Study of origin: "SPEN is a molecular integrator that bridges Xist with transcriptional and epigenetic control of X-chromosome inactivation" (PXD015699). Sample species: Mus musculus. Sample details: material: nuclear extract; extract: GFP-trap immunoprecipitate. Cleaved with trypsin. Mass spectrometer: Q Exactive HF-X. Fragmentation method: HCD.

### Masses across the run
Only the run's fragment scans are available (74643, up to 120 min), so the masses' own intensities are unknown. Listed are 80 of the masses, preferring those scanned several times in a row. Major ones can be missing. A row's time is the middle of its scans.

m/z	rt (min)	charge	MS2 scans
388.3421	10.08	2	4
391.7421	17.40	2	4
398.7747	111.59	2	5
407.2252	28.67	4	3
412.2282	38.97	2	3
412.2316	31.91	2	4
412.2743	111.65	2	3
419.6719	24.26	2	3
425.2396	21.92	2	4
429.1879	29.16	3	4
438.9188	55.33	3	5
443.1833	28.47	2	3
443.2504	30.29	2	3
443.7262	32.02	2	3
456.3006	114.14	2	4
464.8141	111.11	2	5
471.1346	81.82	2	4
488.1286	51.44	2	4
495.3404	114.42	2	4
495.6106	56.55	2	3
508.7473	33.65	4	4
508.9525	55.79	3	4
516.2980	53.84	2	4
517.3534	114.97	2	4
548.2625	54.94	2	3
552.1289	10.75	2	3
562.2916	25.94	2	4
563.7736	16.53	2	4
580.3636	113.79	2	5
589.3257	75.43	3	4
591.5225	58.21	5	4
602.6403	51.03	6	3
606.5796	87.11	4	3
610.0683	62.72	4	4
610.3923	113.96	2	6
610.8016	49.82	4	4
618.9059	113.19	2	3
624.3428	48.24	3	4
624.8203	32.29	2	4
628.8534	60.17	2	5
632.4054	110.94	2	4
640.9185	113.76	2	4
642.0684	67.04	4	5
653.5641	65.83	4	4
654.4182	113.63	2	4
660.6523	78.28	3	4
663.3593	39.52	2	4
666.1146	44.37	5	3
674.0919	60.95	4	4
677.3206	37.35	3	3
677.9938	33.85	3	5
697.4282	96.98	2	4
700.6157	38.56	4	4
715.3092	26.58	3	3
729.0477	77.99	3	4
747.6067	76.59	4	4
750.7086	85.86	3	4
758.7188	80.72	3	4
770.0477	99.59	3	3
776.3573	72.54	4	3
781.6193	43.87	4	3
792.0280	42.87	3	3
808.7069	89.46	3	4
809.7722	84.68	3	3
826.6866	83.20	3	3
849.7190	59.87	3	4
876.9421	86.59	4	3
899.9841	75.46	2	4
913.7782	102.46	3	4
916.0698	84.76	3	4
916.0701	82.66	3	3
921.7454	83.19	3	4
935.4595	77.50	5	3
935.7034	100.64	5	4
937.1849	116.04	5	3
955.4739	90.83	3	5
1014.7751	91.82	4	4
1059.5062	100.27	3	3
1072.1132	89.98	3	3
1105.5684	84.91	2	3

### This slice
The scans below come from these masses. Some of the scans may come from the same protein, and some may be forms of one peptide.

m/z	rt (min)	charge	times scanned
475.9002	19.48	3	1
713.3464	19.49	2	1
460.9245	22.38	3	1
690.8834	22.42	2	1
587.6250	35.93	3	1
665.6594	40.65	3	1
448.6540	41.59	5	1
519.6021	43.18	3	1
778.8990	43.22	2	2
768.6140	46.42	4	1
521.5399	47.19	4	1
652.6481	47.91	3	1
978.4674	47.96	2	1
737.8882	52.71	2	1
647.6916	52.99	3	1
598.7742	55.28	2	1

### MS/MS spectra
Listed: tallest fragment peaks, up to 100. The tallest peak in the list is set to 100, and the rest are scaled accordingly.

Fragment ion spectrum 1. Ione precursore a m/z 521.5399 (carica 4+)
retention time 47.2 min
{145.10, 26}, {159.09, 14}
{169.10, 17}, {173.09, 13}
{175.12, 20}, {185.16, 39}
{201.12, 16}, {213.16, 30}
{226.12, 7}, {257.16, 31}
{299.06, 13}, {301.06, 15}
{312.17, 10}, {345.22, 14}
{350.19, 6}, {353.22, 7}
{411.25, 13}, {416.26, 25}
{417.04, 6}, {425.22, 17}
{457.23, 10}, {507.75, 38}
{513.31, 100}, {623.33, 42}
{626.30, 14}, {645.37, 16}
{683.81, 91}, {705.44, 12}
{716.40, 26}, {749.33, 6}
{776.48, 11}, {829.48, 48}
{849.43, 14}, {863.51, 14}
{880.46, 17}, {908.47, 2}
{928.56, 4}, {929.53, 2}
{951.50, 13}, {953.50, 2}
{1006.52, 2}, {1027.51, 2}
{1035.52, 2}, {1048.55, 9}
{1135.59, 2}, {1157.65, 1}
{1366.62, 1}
Fragment ions: 175.12 -> y_1, 411.25 -> y_3, 623.33 -> y_5, 312.17 -> y_5^2, 880.46 -> y_8, 951.50 -> y_9, 1048.55 -> y_10, 350.19 -> y_10^3, 1135.59 -> y_11, 173.09 -> b_2, 257.16 -> y_2-17, 145.10 -> a_2, 226.12 -> PAG internal
Candidates:
- TAPARVPALASPAGSLPDHVR, very likely
Another precursor seems to contribute: RLQAGHGEWTDDMAPALGR, charge 4, m/z 521.01; its peaks: 345.22 -> y_3, 416.26 -> y_4, 513.31 -> y_5, 849.43 -> b_8, 1366.62 -> b_12

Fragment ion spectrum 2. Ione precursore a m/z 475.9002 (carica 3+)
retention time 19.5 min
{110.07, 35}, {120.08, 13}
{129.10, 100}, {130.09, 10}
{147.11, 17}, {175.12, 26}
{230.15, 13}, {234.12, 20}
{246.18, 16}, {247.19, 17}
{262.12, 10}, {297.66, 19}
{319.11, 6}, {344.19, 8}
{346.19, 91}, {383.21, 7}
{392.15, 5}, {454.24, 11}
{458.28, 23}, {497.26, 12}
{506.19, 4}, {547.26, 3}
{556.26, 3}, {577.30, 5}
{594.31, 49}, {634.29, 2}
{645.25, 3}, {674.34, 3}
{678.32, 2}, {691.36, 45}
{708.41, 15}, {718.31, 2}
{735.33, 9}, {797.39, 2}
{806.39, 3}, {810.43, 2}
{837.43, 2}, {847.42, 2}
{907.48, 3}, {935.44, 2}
Fragment ions: 175.12 -> y_1, 383.21 -> y_3, 497.26 -> y_4, 594.31 -> y_5, 297.66 -> y_5^2, 691.36 -> y_6, 346.19 -> y_6^2, 806.39 -> y_7, 935.44 -> y_8, 230.15 -> b_2, 344.19 -> b_3, 735.33 -> b_6, 674.34 -> y_6-17, 718.31 -> b_6-17, 234.12 -> NF-28 internal, 262.12 -> NF internal, 392.15 -> FED internal, 506.19 -> NFED internal, 110.07 -> imm H, 120.08 -> imm F
Candidates:
- TKNFEDPPNHAR, near certain

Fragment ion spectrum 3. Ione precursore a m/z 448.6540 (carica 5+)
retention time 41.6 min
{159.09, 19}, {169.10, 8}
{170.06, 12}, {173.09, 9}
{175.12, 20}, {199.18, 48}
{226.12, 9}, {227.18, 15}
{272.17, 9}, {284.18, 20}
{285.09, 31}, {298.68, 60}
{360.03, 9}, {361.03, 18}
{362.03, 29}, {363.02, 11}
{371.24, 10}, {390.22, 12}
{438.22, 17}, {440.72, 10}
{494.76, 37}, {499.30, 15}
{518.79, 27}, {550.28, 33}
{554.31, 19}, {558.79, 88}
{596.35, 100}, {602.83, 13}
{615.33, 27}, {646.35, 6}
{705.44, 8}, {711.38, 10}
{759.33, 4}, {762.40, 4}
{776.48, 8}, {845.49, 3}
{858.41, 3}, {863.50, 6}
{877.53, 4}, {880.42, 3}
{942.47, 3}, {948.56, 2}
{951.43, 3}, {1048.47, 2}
Relative to scan 1, this peptide measures about 156.10 Da heavier. Shared peaks include scan 1's b_2 and y_1. Shifted by that mass, divided by the ion's charge: that scan's y_5^2 to 390.22 (y_6^2 here).
Fragment ions: 175.12 -> y_1, 284.18 -> y_4^2, 390.22 -> y_6^2, 518.79 -> y_9^2, 554.31 -> y_10^2, 602.83 -> y_11^2, 646.35 -> y_12^2, 173.09 -> b_2, 596.35 -> b_6, 298.68 -> b_6^2, 948.56 -> b_10, 762.40 -> y_6-17, 226.12 -> PAG internal
Candidates:
- TAPARVPALASPAGSLPDHVRR, very likely

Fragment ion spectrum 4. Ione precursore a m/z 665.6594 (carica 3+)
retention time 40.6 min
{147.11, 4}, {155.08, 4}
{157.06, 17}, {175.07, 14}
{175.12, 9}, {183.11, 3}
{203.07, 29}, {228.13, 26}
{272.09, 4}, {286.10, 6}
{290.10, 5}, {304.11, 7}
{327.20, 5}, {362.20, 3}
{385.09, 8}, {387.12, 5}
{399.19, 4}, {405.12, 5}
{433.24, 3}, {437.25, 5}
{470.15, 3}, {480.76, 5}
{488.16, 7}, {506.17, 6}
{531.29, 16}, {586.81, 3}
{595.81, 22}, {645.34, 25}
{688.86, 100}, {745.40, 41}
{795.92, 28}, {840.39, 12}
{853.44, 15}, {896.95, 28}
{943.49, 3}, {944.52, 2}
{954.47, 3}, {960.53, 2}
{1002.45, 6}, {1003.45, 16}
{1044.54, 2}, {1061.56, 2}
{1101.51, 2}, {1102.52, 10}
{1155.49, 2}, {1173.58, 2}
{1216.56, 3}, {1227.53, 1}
Fragment ions: 175.12 -> y_1, 437.25 -> y_8^2, 960.53 -> y_9, 480.76 -> y_9^2, 1061.56 -> y_10, 531.29 -> y_10^2, 595.81 -> y_11^2, 645.34 -> y_12^2, 688.86 -> y_13^2, 745.40 -> y_14^2, 795.92 -> y_15^2, 853.44 -> y_16^2, 896.95 -> y_17^2, 954.47 -> y_18^2, 203.07 -> b_2, 290.10 -> b_3, 405.12 -> b_4, 506.17 -> b_5, 943.49 -> y_9-17, 1044.54 -> y_10-17, 1173.58 -> y_11-17, 586.81 -> y_11-18^2, 272.09 -> b_3-18, 387.12 -> b_4-18, 488.16 -> b_5-18, 175.07 -> a_2, 286.10 -> SDT-18 internal, 304.11 -> SDT internal
Candidates:
- SDSDTLSVETSPSSVATRR, near certain
Another precursor seems to contribute: INVYYNEATGGK, charge 2, m/z 664.83; its peaks: 147.11 -> y_1, 228.13 -> b_2, 327.20 -> b_3, 362.20 -> y_4, 433.24 -> y_5, 1002.45 -> y_9, 1101.51 -> y_10

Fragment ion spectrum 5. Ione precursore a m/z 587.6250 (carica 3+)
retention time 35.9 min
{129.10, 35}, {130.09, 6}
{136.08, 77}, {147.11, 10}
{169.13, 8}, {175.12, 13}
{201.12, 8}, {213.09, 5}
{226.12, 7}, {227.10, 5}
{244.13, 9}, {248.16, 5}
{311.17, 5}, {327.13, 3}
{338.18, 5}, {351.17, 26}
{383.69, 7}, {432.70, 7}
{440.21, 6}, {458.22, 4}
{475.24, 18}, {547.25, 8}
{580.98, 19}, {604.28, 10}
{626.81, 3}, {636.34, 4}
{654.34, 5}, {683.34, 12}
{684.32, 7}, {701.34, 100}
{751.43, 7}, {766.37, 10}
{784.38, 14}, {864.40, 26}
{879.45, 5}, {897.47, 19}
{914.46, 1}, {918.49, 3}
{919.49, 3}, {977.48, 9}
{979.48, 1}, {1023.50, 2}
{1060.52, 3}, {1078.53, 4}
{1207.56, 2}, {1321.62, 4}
Fragment ions: 175.12 -> y_1, 338.18 -> y_2, 475.24 -> y_3, 604.28 -> y_4, 701.34 -> y_5, 351.17 -> y_5^2, 864.40 -> y_6, 432.70 -> y_6^2, 977.48 -> y_7, 1078.53 -> y_8, 1207.56 -> y_9, 1321.62 -> y_10, 244.13 -> b_2, 683.34 -> b_6, 784.38 -> b_7, 897.47 -> b_8, 1060.52 -> b_9, 458.22 -> y_3-17, 226.12 -> b_2-18, 227.10 -> b_2-17, 766.37 -> b_7-18, 383.69 -> b_7-18^2, 879.45 -> b_8-18, 213.09 -> DP internal, 311.17 -> PVN internal, 440.21 -> PVNE internal, 654.34 -> PVNETL internal, 136.08 -> imm Y
Candidates:
- KDPVNETLYPEHYR, near certain

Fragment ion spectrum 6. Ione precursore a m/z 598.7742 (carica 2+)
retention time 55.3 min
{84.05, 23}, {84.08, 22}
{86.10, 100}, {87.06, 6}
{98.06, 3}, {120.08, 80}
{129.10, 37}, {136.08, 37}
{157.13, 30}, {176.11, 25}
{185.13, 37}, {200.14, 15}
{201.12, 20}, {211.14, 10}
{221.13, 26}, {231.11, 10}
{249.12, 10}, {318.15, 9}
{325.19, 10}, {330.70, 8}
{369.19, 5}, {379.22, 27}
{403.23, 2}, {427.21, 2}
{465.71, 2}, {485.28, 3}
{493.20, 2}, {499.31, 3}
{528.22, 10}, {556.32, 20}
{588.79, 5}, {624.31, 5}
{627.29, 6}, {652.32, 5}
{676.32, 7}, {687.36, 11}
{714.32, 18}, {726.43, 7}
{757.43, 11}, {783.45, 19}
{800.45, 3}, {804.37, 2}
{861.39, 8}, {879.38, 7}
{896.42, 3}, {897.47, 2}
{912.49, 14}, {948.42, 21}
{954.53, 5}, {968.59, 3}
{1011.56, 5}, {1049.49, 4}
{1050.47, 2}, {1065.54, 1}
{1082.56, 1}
Fragment ions: 528.22 -> y_4, 627.29 -> y_5, 714.32 -> y_6, 861.39 -> y_7, 948.42 -> y_8, 1049.49 -> y_9, 249.12 -> b_2, 465.71 -> y_8-18^2, 231.11 -> b_2-18, 318.15 -> b_3-18, 221.13 -> a_2, 120.08 -> imm F, 136.08 -> imm Y
Candidates:
- FTSFSVYCSR, near certain
Another precursor seems to contribute: GMQGPPHPHGIQGGPASQGIQGPLMGLNPR, charge 5, m/z 598.10; its peaks: 556.32 -> y_5, 687.36 -> y_6, 800.45 -> y_7, 954.53 -> y_9

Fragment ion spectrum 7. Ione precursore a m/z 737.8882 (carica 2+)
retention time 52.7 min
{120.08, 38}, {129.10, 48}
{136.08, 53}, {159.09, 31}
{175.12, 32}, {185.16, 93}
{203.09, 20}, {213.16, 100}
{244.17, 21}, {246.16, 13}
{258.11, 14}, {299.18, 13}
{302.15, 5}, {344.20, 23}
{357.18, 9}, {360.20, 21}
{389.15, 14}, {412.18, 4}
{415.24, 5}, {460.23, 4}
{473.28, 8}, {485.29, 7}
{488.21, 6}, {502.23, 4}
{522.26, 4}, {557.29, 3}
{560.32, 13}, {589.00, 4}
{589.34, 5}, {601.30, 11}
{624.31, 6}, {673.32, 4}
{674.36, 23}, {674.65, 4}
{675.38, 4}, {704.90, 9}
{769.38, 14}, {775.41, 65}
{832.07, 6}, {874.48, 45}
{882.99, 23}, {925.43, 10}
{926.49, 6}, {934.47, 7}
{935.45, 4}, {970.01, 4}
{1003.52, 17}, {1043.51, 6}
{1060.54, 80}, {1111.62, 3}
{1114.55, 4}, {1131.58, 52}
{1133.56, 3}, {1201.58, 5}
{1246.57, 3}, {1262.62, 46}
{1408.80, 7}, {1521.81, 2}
Fragment ions: 175.12 -> y_1, 360.20 -> y_3, 473.28 -> y_4, 560.32 -> y_5, 674.36 -> y_6, 775.41 -> y_7, 874.48 -> y_8, 1003.52 -> y_9, 1060.54 -> y_10, 1131.58 -> y_11, 1262.62 -> y_12, 213.16 -> b_2, 344.20 -> b_3, 415.24 -> b_4, 601.30 -> b_6, 1043.51 -> y_10-17, 522.26 -> y_10-17^2, 1114.55 -> y_11-17, 557.29 -> y_11-18^2, 185.16 -> a_2, 203.09 -> MA internal, 258.11 -> AGE internal, 302.15 -> VMA internal, 357.18 -> AGEV internal, 389.15 -> MAGE internal
Candidates:
- LVMAGEVTNSLGQR, near certain

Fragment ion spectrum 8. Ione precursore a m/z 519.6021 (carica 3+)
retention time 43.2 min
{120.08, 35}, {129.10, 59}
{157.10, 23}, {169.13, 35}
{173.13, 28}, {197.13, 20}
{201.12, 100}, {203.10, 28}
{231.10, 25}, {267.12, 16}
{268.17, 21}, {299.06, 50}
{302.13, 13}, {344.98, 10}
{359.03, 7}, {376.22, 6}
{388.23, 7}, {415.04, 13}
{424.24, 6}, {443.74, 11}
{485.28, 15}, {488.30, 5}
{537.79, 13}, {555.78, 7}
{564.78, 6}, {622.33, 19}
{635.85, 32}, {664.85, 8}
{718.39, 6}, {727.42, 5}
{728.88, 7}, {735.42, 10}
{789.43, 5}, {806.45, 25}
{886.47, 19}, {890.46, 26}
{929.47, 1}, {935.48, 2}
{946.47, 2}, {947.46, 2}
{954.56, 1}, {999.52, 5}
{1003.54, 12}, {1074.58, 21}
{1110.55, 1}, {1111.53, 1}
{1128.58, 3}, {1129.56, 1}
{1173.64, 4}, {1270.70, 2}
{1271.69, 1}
Fragment ions: 376.22 -> y_3, 727.42 -> y_6, 999.52 -> y_9, 1128.58 -> y_10, 564.78 -> y_10^2, 664.85 -> y_12^2, 129.10 -> y_1-18, 1110.55 -> y_10-18, 1111.53 -> y_10-17, 555.78 -> y_10-18^2, 201.12 -> a_2
Candidates:
- DLSLENGTHTLTQK, very likely

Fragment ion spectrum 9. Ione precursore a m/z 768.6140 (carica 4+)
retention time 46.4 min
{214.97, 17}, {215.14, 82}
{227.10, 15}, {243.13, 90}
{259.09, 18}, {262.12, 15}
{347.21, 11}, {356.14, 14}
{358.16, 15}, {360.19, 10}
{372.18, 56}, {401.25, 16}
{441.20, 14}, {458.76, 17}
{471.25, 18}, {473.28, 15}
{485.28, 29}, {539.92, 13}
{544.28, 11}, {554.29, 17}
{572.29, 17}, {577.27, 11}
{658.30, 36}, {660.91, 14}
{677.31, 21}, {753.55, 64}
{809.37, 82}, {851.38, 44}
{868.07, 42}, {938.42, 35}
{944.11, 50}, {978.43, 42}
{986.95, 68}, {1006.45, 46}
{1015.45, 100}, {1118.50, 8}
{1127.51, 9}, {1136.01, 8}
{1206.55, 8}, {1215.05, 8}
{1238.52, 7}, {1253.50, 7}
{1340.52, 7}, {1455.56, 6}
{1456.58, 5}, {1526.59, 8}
Fragment ions: 458.76 -> y_7^2, 809.37 -> y_13^2, 539.92 -> y_13^3, 938.42 -> y_15^2, 986.95 -> y_16^2, 658.30 -> y_16^3, 1015.45 -> y_17^2, 677.31 -> y_17^3, 1136.01 -> y_19^2, 1215.05 -> y_21^2, 243.13 -> b_2, 372.18 -> b_3, 471.25 -> b_4, 572.29 -> b_5, 978.43 -> y_16-17^2, 1006.45 -> y_17-18^2, 1127.51 -> y_19-17^2, 1206.55 -> y_21-17^2, 215.14 -> a_2, 227.10 -> PE internal, 259.09 -> EE internal, 356.14 -> PEE internal, 358.16 -> EEV internal
Candidates:
- LEEVTAGTQLGPEEPCEQEDDNRSLRR, very likely

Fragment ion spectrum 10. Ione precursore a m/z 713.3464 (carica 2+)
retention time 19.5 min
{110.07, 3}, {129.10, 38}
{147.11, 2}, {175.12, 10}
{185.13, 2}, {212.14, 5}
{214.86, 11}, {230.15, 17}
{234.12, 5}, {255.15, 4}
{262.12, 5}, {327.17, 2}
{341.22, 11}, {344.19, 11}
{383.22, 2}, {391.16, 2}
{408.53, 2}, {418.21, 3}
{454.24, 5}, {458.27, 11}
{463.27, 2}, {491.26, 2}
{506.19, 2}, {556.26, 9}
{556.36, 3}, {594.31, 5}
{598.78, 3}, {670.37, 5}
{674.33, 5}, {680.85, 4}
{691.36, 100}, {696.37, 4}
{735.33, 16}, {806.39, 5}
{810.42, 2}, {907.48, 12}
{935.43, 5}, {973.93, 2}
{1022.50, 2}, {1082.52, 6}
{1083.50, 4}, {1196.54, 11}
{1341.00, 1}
The same neutral mass as scan 2, at another charge and at about the same time. The peaks in common include scan 2's b_3, b_6, y_1, y_3, y_5, y_6, y_7 and y_8.
Fragment ions: 175.12 -> y_1, 383.22 -> y_3, 594.31 -> y_5, 691.36 -> y_6, 806.39 -> y_7, 935.43 -> y_8, 1196.54 -> y_10, 598.78 -> y_10^2, 230.15 -> b_2, 344.19 -> b_3, 491.26 -> b_4, 735.33 -> b_6, 674.33 -> y_6-17, 212.14 -> b_2-18, 327.17 -> b_3-17, 463.27 -> a_4, 234.12 -> NF-28 internal, 262.12 -> NF internal, 391.16 -> NFE internal, 506.19 -> NFED internal, 110.07 -> imm H
Candidates:
- TKNFEDPPNHAR, near certain

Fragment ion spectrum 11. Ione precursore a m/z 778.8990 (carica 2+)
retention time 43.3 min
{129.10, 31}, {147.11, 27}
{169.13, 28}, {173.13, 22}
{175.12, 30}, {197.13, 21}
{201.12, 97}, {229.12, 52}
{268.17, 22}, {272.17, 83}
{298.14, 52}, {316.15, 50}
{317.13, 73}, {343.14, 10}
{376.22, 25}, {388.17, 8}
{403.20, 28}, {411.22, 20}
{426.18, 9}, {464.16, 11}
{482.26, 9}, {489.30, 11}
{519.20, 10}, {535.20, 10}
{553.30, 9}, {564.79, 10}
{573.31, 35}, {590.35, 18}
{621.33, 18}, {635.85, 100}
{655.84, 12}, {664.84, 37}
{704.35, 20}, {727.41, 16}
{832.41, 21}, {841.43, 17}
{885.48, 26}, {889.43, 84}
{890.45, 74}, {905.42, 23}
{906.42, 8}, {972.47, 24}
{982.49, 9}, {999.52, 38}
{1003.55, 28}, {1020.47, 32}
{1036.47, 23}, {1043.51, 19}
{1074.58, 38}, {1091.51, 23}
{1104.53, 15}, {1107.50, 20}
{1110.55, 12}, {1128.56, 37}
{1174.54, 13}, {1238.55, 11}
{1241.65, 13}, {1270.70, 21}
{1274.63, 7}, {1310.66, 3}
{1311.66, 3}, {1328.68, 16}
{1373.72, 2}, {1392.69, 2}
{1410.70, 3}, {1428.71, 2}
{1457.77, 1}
The same neutral mass as scan 8, in a different charge state and at about the same time. Recurring here: that scan's y_3, y_6, y_9, y_10, y_10^2 and y_12^2.
Fragment ions: 147.11 -> y_1, 376.22 -> y_3, 489.30 -> y_4, 590.35 -> y_5, 727.41 -> y_6, 885.48 -> y_8, 999.52 -> y_9, 1128.56 -> y_10, 564.79 -> y_10^2, 1241.65 -> y_11, 621.33 -> y_11^2, 1328.68 -> y_12, 664.84 -> y_12^2, 229.12 -> b_2, 316.15 -> b_3, 1410.70 -> b_13, 129.10 -> y_1-18, 982.49 -> y_9-17, 1110.55 -> y_10-18, 1310.66 -> y_12-18, 1311.66 -> y_12-17, 655.84 -> y_12-18^2, 298.14 -> b_3-18, 411.22 -> b_4-18, 201.12 -> a_2
Candidates:
- DLSLENGTHTLTQK, near certain
Another precursor seems to contribute: MGQM[Oxidation]AMGGAMGINNR, charge 2, m/z 777.84; its peaks: 175.12 -> y_1, 317.13 -> b_3, 403.20 -> y_3, 464.16 -> b_4, 535.20 -> b_5, 573.31 -> y_5, 704.35 -> y_6, 832.41 -> y_8, 889.43 -> y_9, 1020.47 -> y_10, 1091.51 -> y_11, 1238.55 -> y_12

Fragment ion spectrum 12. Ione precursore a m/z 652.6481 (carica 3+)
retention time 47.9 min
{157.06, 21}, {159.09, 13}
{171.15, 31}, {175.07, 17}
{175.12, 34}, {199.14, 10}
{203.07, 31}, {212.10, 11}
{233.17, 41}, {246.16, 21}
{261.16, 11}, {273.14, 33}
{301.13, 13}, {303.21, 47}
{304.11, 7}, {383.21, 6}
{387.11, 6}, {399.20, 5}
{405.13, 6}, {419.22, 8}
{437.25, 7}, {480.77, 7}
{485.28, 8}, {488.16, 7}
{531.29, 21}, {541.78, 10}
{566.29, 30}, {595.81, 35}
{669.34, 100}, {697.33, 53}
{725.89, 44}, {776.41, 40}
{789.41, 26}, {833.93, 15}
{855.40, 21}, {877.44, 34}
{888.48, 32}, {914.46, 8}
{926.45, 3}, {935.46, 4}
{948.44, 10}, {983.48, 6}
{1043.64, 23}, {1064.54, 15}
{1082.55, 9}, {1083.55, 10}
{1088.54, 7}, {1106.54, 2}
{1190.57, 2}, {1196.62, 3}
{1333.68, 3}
Fragment ions: 175.12 -> y_1, 437.25 -> y_8^2, 480.77 -> y_9^2, 531.29 -> y_10^2, 595.81 -> y_11^2, 669.34 -> y_12^2, 725.89 -> y_13^2, 776.41 -> y_14^2, 833.93 -> y_15^2, 877.44 -> y_16^2, 203.07 -> b_2, 405.13 -> b_4, 387.11 -> b_4-18, 488.16 -> b_5-18, 175.07 -> a_2, 233.17 -> LF-28 internal, 261.16 -> LF internal, 304.11 -> SDT internal
Candidates:
- SDSDTLFETSPSSVATRR, near certain

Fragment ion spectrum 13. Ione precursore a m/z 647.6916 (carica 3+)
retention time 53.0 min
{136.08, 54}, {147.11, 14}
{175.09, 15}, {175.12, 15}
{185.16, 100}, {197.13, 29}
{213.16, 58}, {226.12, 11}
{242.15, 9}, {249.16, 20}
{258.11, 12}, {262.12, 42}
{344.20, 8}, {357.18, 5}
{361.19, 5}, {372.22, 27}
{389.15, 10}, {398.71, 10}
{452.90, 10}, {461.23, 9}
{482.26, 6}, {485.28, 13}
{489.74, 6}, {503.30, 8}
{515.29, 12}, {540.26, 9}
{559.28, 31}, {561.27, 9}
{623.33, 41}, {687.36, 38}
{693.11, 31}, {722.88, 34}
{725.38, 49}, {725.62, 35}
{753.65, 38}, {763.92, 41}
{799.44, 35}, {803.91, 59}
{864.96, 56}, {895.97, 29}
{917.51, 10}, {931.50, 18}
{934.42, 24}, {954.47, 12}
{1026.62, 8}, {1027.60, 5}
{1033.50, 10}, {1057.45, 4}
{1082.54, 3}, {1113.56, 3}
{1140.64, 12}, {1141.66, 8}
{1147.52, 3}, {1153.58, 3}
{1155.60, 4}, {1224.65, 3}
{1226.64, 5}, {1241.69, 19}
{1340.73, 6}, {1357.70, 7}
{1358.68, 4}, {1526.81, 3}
Relative to scan 7, this peptide measures about 466.29 Da heavier. Shared peaks include scan 7's b_2 and b_3. Moved by the same mass: scan 7's y_6 to 1140.64 (y_10 here), y_7 to 1241.69 (y_11 here).
Fragment ions: 147.11 -> y_1, 372.22 -> y_3, 1140.64 -> y_10, 1241.69 -> y_11, 763.92 -> y_14^2, 799.44 -> y_15^2, 864.96 -> y_16^2, 213.16 -> b_2, 344.20 -> b_3, 185.16 -> a_2, 258.11 -> AGE internal, 357.18 -> AGEV internal, 389.15 -> MAGE internal
Candidates:
- LVMAGEVTNSLGQRLPQK, very likely
Another precursor seems to contribute: FNVWDTAGQEK, charge 2, m/z 647.81; its peaks: 262.12 -> b_2, 361.19 -> b_3, 461.23 -> y_4, 934.42 -> y_8, 1033.50 -> y_9

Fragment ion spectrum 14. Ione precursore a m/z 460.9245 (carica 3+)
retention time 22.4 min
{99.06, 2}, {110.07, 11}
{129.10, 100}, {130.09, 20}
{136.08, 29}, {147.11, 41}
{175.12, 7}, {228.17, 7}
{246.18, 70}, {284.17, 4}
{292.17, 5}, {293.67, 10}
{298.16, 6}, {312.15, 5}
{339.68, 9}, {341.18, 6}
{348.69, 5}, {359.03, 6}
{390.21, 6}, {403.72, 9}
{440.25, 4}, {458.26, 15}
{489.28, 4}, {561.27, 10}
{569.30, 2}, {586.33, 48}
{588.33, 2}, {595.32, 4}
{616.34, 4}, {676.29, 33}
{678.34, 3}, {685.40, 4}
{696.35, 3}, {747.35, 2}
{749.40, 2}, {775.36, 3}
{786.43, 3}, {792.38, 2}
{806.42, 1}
Fragment ions: 175.12 -> y_1, 390.21 -> y_3, 489.28 -> y_4, 586.33 -> y_5, 293.67 -> y_5^2, 685.40 -> y_6, 458.26 -> b_4, 595.32 -> b_5, 298.16 -> b_5^2, 348.69 -> b_6^2, 440.25 -> b_4-18, 339.68 -> b_6-18^2, 110.07 -> imm H
Candidates:
- KLESHTVPVQSR, near certain

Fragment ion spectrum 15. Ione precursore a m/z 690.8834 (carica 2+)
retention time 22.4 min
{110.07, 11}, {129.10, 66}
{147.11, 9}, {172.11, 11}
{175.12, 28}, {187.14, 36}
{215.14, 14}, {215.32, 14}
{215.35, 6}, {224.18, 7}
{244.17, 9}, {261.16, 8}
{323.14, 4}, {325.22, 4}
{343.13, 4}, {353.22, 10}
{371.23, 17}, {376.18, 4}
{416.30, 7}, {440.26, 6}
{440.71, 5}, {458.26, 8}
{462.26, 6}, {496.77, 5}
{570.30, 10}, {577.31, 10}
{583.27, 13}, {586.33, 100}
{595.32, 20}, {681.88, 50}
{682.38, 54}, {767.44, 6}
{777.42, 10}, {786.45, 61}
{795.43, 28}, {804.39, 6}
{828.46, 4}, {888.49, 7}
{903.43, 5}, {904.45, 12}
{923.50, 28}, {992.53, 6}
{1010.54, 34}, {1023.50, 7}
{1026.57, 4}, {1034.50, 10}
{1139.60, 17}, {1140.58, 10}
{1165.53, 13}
Same neutral mass as scan 14, at another charge and at about the same time. Recurring here: that scan's b_4, b_5, y_1 and y_5.
Fragment ions: 175.12 -> y_1, 586.33 -> y_5, 786.45 -> y_7, 923.50 -> y_8, 462.26 -> y_8^2, 1010.54 -> y_9, 1139.60 -> y_10, 570.30 -> y_10^2, 371.23 -> b_3, 458.26 -> b_4, 595.32 -> b_5, 795.43 -> b_7, 992.53 -> y_9-18, 496.77 -> y_9-18^2, 224.18 -> b_2-18, 353.22 -> b_3-18, 440.26 -> b_4-18, 577.31 -> b_5-18, 777.42 -> b_7-18, 767.44 -> a_7, 681.88 -> precursor-18^2, 682.38 -> precursor-17^2, 110.07 -> imm H
Candidates:
- KLESHTVPVQSR, near certain

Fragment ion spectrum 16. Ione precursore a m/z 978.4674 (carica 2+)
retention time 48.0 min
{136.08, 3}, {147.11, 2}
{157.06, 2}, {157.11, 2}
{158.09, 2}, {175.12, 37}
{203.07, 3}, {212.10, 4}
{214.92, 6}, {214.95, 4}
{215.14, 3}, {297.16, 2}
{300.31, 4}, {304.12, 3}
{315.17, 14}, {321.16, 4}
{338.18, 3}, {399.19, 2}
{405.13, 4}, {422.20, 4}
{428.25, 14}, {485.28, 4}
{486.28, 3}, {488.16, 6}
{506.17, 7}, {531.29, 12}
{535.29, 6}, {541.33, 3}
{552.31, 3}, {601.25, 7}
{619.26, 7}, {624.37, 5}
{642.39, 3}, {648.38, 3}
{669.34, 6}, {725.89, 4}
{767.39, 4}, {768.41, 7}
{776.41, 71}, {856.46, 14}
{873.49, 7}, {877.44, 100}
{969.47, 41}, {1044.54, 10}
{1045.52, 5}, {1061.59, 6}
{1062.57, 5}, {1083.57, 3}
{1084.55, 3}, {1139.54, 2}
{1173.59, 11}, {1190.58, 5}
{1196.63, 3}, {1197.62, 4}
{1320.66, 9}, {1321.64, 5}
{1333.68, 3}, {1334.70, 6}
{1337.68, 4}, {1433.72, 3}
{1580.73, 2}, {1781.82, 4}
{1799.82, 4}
The same neutral mass as scan 12, at another charge and at about the same time. The peaks in common include scan 12's b_2, b_4, y_1, y_10^2, y_12^2, y_13^2, y_14^2 and y_16^2.
Fragment ions: 175.12 -> y_1, 873.49 -> y_8, 531.29 -> y_10^2, 1337.68 -> y_12, 669.34 -> y_12^2, 725.89 -> y_13^2, 776.41 -> y_14^2, 877.44 -> y_16^2, 203.07 -> b_2, 405.13 -> b_4, 506.17 -> b_5, 619.26 -> b_6, 1781.82 -> b_17, 157.11 -> y_1-18, 158.09 -> y_1-17, 486.28 -> y_4-17, 856.46 -> y_8-17, 1044.54 -> y_10-17, 1173.59 -> y_11-17, 1320.66 -> y_12-17, 1433.72 -> y_13-17, 488.16 -> b_5-18, 601.25 -> b_6-18, 969.47 -> precursor-18^2, 215.14 -> TL internal, 304.12 -> SDT internal
Candidates:
- SDSDTLFETSPSSVATRR, very likely

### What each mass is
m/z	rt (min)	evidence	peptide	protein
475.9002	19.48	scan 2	TKNFEDPPNHAR	Dnmt1
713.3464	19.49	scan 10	TKNFEDPPNHAR	Dnmt1
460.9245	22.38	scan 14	KLESHTVPVQSR	Dnmt1
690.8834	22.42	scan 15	KLESHTVPVQSR	Dnmt1
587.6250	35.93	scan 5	KDPVNETLYPEHYR	Dnmt1
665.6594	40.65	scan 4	SDSDTLSVETSPSSVATRR	Dnmt1
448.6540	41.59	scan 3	TAPARVPALASPAGSLPDHVRR	Dnmt1
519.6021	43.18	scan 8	DLSLENGTHTLTQK	Dnmt1
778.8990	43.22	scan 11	DLSLENGTHTLTQK	Dnmt1
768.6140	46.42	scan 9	LEEVTAGTQLGPEEPCEQEDDNRSLRR	Dnmt1
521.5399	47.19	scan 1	TAPARVPALASPAGSLPDHVR	Dnmt1
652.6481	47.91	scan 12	SDSDTLFETSPSSVATRR	a variant or close relative of Dnmt1
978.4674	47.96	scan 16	SDSDTLFETSPSSVATRR	a variant or close relative of Dnmt1
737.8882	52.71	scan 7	LVMAGEVTNSLGQR	Dnmt1
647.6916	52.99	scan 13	LVMAGEVTNSLGQRLPQK	Dnmt1
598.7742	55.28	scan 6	FTSFSVYCSR	Dnmt1

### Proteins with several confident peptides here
- Scans 1, 2, 3, 4, 5, 6, 7, 8, 9, 10, 11, 12, 13, 14, 15 and 16: 12 peptides of DNA (cytosine-5)-methyltransferase 1 (Dnmt1, P13864) or of its close relatives.